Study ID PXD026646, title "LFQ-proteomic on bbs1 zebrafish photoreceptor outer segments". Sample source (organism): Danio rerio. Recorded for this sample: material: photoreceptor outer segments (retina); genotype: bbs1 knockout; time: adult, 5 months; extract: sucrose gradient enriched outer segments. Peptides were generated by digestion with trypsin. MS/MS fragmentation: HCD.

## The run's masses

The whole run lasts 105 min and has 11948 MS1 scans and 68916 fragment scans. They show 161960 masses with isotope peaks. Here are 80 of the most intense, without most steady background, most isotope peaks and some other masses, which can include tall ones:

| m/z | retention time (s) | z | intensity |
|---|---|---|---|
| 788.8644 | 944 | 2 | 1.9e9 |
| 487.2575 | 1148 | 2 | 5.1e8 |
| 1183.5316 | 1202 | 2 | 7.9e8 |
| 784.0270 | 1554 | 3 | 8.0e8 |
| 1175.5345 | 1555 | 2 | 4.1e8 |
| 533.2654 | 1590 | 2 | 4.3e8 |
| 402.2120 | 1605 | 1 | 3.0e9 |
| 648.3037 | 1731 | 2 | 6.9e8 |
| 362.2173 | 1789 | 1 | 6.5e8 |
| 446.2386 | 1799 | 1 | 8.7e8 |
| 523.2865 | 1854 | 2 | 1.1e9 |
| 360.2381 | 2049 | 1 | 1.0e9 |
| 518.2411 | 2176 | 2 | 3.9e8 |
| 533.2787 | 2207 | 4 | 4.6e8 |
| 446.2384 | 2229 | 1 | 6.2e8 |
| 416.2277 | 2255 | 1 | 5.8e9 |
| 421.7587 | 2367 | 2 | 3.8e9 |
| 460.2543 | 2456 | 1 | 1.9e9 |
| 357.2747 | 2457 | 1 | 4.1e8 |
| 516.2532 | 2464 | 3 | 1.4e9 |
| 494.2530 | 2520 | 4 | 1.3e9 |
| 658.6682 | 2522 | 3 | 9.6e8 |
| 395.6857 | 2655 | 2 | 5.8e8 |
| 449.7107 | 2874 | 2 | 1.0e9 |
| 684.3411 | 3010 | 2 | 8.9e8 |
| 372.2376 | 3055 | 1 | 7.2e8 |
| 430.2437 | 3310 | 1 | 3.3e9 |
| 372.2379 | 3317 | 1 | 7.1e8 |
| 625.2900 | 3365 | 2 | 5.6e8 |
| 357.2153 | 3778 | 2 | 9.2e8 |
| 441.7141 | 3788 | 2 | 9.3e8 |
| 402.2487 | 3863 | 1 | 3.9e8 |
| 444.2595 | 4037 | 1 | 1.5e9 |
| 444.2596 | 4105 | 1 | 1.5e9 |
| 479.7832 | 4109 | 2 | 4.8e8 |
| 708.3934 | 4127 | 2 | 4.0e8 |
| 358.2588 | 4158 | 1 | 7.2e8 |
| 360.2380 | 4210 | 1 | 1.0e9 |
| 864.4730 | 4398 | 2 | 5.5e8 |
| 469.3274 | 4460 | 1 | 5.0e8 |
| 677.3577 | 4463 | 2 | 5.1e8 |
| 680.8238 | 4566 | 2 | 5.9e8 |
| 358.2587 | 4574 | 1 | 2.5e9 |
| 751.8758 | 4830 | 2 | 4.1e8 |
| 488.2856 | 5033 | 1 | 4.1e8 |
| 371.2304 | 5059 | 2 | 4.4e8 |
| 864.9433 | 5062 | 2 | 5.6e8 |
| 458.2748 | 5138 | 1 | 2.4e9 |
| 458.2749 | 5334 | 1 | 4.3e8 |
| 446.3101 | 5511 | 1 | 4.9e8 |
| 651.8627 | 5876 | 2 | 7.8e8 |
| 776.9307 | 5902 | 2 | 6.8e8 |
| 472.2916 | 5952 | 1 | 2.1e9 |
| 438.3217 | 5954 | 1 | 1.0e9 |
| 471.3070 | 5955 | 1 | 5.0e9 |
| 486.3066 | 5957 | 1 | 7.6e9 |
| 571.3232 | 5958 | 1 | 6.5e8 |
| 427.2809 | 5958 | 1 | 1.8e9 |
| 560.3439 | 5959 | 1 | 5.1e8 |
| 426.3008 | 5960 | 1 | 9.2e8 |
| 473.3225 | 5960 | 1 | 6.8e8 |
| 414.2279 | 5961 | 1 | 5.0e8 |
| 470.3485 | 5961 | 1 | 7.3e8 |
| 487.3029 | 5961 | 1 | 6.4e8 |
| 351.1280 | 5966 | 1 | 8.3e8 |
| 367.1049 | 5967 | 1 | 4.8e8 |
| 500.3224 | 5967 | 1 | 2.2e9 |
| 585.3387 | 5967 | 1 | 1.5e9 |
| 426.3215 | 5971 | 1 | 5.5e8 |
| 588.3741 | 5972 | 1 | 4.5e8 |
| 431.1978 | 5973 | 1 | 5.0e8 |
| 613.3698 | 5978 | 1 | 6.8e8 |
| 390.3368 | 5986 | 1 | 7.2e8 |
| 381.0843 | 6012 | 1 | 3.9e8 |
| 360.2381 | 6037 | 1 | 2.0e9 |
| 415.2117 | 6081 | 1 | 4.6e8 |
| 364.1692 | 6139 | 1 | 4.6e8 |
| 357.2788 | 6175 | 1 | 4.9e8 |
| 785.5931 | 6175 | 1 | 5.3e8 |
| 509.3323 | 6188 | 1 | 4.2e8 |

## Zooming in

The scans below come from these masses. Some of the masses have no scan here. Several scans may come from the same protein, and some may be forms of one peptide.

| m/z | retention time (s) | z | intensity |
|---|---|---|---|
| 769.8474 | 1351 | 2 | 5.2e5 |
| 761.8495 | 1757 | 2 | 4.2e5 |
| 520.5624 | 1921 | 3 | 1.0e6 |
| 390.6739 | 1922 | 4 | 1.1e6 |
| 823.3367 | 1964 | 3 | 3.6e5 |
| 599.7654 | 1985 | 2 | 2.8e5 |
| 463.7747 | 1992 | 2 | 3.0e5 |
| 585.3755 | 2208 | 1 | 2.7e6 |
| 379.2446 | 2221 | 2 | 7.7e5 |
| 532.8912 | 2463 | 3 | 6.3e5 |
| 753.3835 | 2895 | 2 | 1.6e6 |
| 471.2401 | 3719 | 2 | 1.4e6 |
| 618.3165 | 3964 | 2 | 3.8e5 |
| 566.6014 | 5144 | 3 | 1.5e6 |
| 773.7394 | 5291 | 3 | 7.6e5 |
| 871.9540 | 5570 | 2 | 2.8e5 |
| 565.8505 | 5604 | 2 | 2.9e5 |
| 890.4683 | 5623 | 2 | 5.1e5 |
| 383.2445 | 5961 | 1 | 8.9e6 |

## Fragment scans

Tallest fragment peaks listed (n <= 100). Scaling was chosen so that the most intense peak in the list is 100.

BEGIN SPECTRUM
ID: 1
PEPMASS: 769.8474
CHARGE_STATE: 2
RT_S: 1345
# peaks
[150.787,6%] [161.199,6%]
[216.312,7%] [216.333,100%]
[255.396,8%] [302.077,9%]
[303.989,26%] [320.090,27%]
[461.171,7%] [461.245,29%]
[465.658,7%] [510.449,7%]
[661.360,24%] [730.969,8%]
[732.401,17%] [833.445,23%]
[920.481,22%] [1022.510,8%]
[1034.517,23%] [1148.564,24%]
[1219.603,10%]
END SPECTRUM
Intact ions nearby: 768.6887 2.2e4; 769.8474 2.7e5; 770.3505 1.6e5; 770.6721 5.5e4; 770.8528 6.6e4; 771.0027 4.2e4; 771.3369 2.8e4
Proposed sequence: DGM(+15.99)ANNSTASISQAR 99%
From: Guanine nucleotide-binding protein subunit gamma (gng4, A0A8M9Q1C1)
Fragment ions:
302.077 → b_3-H2O
320.090 → b_3
461.245 → y_4
661.360 → y_6
732.401 → y_7
833.445 → y_8
920.481 → y_9
1034.517 → y_10
1148.564 → y_11
1219.603 → y_12

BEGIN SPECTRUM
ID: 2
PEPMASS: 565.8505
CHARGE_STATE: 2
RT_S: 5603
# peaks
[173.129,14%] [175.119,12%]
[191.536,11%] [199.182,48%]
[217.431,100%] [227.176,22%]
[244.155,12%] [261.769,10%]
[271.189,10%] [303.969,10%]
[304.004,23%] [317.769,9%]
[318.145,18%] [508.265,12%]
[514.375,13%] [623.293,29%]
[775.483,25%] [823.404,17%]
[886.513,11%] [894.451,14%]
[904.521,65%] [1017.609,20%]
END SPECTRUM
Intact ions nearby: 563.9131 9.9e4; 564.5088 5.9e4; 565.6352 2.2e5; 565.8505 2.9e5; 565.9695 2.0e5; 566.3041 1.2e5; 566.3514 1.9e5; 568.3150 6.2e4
Proposed sequence: ILENFIIIR 95%
From: Nucleoside diphosphate kinase 6 (nme6, Q6DI51)
Fragment ions:
175.119 → y_1
199.182 → a_2
227.176 → b_2
514.375 → y_4
775.483 → y_6
886.513 → y_7-H2O
904.521 → y_7
1017.609 → y_8

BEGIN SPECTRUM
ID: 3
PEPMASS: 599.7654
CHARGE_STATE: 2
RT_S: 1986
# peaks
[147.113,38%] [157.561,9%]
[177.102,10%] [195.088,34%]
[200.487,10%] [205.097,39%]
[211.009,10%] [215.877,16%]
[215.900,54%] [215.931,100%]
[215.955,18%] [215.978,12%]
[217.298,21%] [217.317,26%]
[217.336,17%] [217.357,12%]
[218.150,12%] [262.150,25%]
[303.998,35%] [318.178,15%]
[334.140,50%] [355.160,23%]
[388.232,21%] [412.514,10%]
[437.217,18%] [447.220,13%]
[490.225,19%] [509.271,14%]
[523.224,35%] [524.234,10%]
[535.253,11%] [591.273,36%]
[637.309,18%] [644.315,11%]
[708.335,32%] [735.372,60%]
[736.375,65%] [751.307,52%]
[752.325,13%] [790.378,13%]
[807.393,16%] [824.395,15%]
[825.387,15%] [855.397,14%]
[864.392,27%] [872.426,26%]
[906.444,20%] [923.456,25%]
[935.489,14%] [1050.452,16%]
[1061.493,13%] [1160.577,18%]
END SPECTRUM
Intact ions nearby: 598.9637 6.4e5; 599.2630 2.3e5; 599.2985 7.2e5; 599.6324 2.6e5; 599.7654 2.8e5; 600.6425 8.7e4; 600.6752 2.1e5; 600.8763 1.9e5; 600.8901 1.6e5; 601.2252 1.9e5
Proposed sequence: FGELC(+57.02)TGDNGK picked at isotope +1 99%
From: Uncharacterized protein KIAA0513 homolog (kiaa0513, Q6GML0)
Fragment ions:
147.113 → y_1
177.102 → a_2
205.097 → b_2
318.178 → y_3
334.140 → b_3
447.220 → b_4
490.225 → y_5
591.273 → y_6
751.307 → y_7
864.392 → y_8
1050.452 → y_10

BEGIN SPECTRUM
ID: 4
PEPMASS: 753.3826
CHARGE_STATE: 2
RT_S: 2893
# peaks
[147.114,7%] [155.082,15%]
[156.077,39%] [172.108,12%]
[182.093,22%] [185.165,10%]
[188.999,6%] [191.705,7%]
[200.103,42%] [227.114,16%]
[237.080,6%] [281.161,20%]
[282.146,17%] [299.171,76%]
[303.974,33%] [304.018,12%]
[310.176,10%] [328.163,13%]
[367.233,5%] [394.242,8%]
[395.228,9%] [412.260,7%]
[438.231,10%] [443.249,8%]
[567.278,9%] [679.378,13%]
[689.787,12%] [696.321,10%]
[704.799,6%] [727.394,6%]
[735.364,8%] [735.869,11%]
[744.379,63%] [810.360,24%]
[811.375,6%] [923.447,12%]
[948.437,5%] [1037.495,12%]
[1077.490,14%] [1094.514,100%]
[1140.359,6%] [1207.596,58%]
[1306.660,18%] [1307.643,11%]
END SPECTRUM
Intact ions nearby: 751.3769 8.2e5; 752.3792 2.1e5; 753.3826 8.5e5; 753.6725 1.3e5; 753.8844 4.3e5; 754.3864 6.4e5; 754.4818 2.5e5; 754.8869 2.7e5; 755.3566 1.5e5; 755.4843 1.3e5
Proposed sequence: QAVIGNLNEEQYK 99%
From: Uncharacterized protein KIAA0513 homolog (kiaa0513, Q6GML0)
Fragment ions:
147.114 → y_1
172.108 → a_2
182.093 → b_2-H2O
200.103 → b_2
281.161 → b_3-H2O
282.146 → b_3-NH3
299.171 → b_3
310.176 → y_2
394.242 → b_4-H2O
395.228 → b_4-NH3
412.260 → b_4
438.231 → y_3
567.278 → y_4
679.378 → b_7-NH3
696.321 → y_5
744.379 → precursor-H2O^2
810.360 → y_6
923.447 → y_7
1037.495 → y_8
1077.490 → y_9-NH3
1094.514 → y_9
1207.596 → y_10
1306.660 → y_11

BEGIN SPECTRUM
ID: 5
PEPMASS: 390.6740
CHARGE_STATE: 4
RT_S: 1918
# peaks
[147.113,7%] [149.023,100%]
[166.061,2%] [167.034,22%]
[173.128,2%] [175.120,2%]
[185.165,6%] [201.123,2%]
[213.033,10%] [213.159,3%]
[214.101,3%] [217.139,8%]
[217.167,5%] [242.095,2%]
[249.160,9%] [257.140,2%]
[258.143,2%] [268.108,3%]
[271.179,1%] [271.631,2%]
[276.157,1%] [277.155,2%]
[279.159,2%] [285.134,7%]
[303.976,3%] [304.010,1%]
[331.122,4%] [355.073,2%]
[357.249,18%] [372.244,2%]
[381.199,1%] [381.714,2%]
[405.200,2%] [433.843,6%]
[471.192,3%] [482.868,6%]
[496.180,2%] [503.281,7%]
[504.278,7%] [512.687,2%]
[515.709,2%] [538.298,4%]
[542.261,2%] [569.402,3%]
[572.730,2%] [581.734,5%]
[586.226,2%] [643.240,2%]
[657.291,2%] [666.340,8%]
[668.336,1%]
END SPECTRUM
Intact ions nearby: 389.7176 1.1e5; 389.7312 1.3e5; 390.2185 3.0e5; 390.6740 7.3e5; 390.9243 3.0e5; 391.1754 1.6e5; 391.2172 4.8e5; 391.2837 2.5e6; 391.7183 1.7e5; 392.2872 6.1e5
Proposed sequence: LFHGGEDFDHEEK 90%
From: Uncharacterized protein KIAA0513 homolog (kiaa0513, Q6GML0)
Fragment ions:
147.113 → y_1
258.143 → y_2-H2O
271.631 → y_4^2
276.157 → y_2
405.200 → y_3
433.843 → y_11^3
482.868 → y_12^3
515.709 → y_8-H2O^2
542.261 → y_4
572.730 → y_10-H2O^2
581.734 → y_10^2
657.291 → y_5

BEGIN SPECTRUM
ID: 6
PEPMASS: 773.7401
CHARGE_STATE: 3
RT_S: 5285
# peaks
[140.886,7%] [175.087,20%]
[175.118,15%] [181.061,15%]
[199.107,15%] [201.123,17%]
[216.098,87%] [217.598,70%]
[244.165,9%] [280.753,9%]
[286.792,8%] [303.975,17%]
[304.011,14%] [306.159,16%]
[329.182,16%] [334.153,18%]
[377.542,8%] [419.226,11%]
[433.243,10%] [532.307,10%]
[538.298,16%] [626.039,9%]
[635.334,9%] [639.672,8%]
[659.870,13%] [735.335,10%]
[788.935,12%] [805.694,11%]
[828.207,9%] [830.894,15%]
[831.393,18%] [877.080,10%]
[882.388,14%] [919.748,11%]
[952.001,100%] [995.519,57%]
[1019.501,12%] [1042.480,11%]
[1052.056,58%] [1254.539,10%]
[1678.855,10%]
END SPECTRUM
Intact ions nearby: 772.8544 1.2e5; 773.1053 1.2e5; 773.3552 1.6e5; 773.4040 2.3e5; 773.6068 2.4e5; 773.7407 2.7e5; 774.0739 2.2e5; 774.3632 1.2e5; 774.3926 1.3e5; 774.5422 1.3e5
Proposed sequence: SQLSPTELLERPSGGIDSYLR picked at isotope +1 90%
From: Uncharacterized protein KIAA0513 homolog (kiaa0513, Q6GML0)
Fragment ions:
175.118 → y_1
199.107 → int. PT
201.123 → int. LS
216.098 → b_2
329.182 → b_3
538.298 → y_4
952.001 → y_17^2
995.519 → y_18^2
1052.056 → y_19^2

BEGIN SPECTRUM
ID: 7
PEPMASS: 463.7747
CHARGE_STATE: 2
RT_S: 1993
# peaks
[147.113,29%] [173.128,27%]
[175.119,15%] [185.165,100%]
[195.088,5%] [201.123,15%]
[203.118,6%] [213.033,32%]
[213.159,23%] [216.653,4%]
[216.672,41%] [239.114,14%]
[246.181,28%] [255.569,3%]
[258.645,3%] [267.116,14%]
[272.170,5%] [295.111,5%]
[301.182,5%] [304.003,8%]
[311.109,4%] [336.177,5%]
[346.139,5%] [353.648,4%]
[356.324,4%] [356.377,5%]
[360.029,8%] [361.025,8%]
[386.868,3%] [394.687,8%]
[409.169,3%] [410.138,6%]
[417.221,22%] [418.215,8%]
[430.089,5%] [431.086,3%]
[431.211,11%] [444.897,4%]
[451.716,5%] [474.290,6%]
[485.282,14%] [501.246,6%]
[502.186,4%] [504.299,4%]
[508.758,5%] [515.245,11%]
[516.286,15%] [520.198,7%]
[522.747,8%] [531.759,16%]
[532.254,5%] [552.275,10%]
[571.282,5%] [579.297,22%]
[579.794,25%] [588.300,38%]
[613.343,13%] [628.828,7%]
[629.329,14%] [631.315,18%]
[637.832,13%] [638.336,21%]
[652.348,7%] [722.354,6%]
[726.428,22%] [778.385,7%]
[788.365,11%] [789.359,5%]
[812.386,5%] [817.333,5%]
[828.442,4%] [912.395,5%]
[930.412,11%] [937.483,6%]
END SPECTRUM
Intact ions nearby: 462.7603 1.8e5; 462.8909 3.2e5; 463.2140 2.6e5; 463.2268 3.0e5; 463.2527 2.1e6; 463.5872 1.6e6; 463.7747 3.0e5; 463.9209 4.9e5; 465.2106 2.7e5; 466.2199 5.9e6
Proposed sequence: TVIQNVPR 90%
From: Neurobeachin (nbeaa, E7EZD1)
Fragment ions:
173.128 → a_2
175.119 → y_1
201.123 → b_2
272.170 → y_2
485.282 → y_4
613.343 → y_5
726.428 → y_6

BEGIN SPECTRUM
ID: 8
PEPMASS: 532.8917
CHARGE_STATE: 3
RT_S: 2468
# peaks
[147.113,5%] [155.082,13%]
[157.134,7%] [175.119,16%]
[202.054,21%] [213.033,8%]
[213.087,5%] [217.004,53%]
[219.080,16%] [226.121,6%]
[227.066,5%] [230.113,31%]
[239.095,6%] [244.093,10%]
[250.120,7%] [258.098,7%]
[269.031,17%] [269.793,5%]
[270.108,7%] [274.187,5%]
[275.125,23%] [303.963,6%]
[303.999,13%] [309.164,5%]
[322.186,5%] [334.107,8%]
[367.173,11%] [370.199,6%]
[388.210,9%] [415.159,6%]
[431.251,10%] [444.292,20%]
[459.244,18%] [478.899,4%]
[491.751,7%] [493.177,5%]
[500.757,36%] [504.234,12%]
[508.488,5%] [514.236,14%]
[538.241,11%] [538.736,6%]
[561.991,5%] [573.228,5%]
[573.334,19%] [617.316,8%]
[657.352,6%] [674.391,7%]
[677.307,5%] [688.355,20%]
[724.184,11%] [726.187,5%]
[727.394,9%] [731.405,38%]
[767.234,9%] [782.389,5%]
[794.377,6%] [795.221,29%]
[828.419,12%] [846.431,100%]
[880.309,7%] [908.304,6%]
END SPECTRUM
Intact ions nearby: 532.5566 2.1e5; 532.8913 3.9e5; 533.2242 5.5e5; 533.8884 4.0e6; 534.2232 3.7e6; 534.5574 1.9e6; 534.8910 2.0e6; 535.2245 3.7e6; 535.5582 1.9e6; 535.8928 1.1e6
Proposed sequence: unassigned

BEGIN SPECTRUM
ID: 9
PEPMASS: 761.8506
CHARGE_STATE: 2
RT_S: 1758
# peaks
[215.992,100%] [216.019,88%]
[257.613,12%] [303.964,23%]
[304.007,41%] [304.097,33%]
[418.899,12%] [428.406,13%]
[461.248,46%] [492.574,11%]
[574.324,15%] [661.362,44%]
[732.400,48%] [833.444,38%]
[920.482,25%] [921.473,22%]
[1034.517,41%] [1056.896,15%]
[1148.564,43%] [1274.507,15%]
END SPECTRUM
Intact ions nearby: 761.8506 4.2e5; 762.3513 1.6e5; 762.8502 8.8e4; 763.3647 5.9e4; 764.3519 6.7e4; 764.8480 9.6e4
Against scan 1, this peptide measures about 15.99 Da lighter. Recurring here: that scan's y_4, y_6, y_7, y_8, y_9, y_10 and y_11. Moved by the same mass: that scan's b_3 to 304.097.
Proposed sequence: DGMANNSTASISQAR 99%
From: Guanine nucleotide-binding protein subunit gamma (gng4, A0A8M9Q1C1)
Fragment ions:
304.097 → b_3
461.248 → y_4
574.324 → y_5
661.362 → y_6
732.400 → y_7
833.444 → y_8
920.482 → y_9
1034.517 → y_10
1148.564 → y_11

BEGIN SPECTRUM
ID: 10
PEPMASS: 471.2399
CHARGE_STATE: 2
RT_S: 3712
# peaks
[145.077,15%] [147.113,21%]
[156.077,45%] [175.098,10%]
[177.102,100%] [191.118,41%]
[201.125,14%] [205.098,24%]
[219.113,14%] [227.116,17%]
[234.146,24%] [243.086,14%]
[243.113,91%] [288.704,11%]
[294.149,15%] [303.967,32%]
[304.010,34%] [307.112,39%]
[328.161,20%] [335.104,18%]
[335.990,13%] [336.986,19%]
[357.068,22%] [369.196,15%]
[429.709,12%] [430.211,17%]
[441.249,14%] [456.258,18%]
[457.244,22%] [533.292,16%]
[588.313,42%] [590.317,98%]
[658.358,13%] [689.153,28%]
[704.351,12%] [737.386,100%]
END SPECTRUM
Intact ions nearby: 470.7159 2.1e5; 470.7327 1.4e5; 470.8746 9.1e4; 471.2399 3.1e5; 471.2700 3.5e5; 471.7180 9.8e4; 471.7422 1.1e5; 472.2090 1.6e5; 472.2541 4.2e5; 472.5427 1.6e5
Proposed sequence: GFFGGLESK 98%
From: Uncharacterized protein KIAA0513 homolog (kiaa0513, Q6GML0)
Fragment ions:
147.113 → y_1
177.102 → a_2
205.098 → b_2
234.146 → y_2
369.196 → y_7^2
533.292 → y_5
590.317 → y_6
737.386 → y_7

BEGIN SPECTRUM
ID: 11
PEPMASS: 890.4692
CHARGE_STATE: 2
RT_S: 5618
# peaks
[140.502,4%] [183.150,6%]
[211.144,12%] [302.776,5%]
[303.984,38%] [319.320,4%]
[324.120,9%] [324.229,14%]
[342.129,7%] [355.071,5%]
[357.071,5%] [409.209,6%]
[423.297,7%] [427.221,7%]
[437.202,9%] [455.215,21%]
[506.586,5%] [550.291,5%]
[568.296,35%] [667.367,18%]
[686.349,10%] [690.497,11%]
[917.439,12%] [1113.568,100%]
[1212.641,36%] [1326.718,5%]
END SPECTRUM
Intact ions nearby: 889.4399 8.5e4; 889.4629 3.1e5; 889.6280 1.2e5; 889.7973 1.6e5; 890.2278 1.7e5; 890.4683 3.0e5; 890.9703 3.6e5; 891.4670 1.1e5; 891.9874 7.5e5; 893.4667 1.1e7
Proposed sequence: EDPLIVPVPASENPFR 90%
From: Guanine nucleotide-binding protein subunit gamma (gng4, A0A8M9Q1C1)
Fragment ions:
183.150 → int. PL-CO
211.144 → int. PL
324.120 → b_3-H2O
324.229 → int. PLI
342.129 → b_3
423.297 → int. PLIV
427.221 → a_4
437.202 → b_4-H2O
455.215 → b_4
550.291 → b_5-H2O
568.296 → b_5
667.367 → b_6
917.439 → y_8
1113.568 → y_10
1212.641 → y_11

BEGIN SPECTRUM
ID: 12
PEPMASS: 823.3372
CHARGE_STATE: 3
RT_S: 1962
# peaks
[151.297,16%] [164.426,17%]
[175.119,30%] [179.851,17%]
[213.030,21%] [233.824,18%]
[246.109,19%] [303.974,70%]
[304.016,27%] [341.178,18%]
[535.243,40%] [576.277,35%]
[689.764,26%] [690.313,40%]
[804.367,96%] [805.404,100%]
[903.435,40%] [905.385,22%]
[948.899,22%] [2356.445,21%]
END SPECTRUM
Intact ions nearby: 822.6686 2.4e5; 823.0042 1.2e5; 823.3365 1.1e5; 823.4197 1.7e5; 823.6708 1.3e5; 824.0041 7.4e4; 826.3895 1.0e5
Proposed sequence: no confident match

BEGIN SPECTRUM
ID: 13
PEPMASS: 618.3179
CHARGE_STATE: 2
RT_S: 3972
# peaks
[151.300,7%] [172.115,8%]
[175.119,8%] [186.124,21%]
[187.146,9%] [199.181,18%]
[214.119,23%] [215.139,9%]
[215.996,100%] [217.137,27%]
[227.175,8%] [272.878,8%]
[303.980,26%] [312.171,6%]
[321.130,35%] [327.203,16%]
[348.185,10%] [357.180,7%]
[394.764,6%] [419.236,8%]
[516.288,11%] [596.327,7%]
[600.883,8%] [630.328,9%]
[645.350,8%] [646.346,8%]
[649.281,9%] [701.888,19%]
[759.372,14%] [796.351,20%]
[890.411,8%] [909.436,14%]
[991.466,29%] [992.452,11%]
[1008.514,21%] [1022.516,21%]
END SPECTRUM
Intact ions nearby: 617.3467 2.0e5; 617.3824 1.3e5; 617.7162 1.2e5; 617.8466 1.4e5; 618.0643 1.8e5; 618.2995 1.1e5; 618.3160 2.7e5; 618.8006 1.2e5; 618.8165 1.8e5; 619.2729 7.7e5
Proposed sequence: NVLLFGEDGSGK 90%
From: Dynein light intermediate chain (dync1li2, F1RB89)
Fragment ions:
186.124 → a_2
214.119 → b_2
327.203 → b_3
348.185 → y_4
649.281 → y_7
796.351 → y_8
909.436 → y_9
1022.516 → y_10

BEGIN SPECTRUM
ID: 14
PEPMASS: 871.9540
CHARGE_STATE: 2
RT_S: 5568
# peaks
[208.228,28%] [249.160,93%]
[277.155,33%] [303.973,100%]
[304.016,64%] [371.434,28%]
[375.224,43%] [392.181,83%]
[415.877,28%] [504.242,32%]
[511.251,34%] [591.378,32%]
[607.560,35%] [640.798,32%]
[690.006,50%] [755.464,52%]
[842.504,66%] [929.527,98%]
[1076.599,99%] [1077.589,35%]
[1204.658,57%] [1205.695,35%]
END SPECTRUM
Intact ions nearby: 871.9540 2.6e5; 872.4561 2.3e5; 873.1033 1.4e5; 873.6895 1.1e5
Proposed sequence: IYDFQFSSPALVVEK 99%
From: Dynein light intermediate chain (dync1li2, F1RB89)
Fragment ions:
249.160 → a_2
277.155 → b_2
375.224 → y_3
392.181 → b_3
755.464 → y_7
842.504 → y_8
929.527 → y_9
1076.599 → y_10
1204.658 → y_11

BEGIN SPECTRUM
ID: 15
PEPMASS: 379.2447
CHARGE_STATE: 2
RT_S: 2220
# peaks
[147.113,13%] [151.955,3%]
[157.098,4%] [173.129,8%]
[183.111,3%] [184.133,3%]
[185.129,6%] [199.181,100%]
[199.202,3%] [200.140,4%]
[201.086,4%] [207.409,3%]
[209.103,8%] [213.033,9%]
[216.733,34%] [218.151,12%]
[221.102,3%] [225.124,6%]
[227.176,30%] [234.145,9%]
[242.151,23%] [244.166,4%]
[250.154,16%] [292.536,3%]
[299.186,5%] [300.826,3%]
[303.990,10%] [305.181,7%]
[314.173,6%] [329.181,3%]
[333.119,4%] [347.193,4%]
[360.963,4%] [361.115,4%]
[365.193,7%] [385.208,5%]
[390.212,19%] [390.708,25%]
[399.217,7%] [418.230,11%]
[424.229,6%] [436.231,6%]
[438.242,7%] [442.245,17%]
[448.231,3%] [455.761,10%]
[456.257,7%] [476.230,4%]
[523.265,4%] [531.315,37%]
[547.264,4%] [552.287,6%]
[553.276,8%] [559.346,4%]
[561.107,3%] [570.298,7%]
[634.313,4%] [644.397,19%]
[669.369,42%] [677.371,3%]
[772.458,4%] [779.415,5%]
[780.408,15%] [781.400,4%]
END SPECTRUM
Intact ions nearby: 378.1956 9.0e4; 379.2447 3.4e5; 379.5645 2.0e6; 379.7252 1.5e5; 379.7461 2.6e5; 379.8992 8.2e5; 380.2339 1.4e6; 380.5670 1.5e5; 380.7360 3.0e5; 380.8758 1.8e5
Proposed sequence: ILLAEAK 99%
From: Neurobeachin (nbeaa, E7EZD1)
Fragment ions:
147.113 → y_1
199.181 → a_2
200.140 → y_2-H2O
218.151 → y_2
227.176 → b_2
314.173 → int. LAE
329.181 → y_3-H2O
347.193 → y_3
385.208 → int. LAEA
418.230 → y_4
531.315 → y_5
644.397 → y_6

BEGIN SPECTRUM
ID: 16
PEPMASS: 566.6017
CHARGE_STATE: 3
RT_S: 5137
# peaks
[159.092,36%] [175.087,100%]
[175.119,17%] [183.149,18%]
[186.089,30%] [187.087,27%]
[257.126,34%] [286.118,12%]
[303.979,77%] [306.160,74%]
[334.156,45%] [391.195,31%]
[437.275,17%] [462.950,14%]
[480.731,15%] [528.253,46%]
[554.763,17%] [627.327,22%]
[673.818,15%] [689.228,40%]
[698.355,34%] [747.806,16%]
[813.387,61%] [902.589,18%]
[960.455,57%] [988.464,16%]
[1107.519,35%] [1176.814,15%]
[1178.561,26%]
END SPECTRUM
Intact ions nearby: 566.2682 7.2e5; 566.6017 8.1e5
Proposed sequence: FWNAAFFDAVHSER picked at isotope +1 99%
From: Uncharacterized protein KIAA0513 homolog (kiaa0513, Q6GML0)
Fragment ions:
159.092 → immonium W
175.119 → y_1
186.089 → int. NA
257.126 → int. NAA
306.160 → a_2
334.156 → b_2
391.195 → y_3
480.731 → y_8^2
528.253 → y_4
627.327 → y_5
698.355 → y_6
813.387 → y_7
960.455 → y_8
1107.519 → y_9
1178.561 → y_10

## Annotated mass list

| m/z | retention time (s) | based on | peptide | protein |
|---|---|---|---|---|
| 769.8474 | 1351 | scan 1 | DGM(+15.99)ANNSTASISQAR | gng4 |
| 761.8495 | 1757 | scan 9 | DGMANNSTASISQAR | gng4 |
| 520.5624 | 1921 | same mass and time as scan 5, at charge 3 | LFHGGEDFDHEEK | Uncharacterized protein KIAA0513 homolog (Q6GML0) |
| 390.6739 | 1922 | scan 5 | LFHGGEDFDHEEK | Uncharacterized protein KIAA0513 homolog (Q6GML0) |
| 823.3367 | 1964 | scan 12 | unknown | - |
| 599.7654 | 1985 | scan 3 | FGELC(+57.02)TGDNGK picked at isotope +1 | Uncharacterized protein KIAA0513 homolog (Q6GML0) |
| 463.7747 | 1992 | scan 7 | TVIQNVPR | nbeaa |
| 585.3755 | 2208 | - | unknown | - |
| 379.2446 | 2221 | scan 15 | ILLAEAK | nbeaa |
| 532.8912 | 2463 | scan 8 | unknown | - |
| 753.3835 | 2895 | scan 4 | QAVIGNLNEEQYK | Uncharacterized protein KIAA0513 homolog (Q6GML0) |
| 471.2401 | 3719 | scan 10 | GFFGGLESK | Uncharacterized protein KIAA0513 homolog (Q6GML0) |
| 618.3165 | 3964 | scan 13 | NVLLFGEDGSGK | dync1li2 |
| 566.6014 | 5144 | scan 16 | FWNAAFFDAVHSER picked at isotope +1 | Uncharacterized protein KIAA0513 homolog (Q6GML0) |
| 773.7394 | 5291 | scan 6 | SQLSPTELLERPSGGIDSYLR picked at isotope +1 | Uncharacterized protein KIAA0513 homolog (Q6GML0) |
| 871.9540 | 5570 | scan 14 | IYDFQFSSPALVVEK | dync1li2 |
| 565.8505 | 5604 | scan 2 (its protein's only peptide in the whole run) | ILENFIIIR | nme6 (rests on one peptide) |
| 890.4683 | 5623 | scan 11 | EDPLIVPVPASENPFR | gng4 |
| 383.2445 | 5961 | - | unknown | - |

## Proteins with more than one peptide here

- Scans 1, 9 and 11: 2 peptides of Guanine nucleotide-binding protein subunit gamma (gng4, A0A8M9Q1C1). These scans cover residues 3-17 and 51-66 of its 75 residues.
- Scans 3, 4, 5, 6, 10 and 16: 6 peptides of Uncharacterized protein KIAA0513 homolog (kiaa0513, Q6GML0). These scans cover residues 120-132, 135-145, 208-228, 256-264, 319-332 and 400-412 of its 424 residues.
- Scans 7 and 15: 2 peptides of Neurobeachin (nbeaa, E7EZD1). These scans cover residues 1022-1028 and 1546-1553 of its 2998 residues.
- Scans 13 and 14: 2 peptides of Dynein light intermediate chain (dync1li2, F1RB89). These scans cover residues 52-63 and 286-300 of its 500 residues.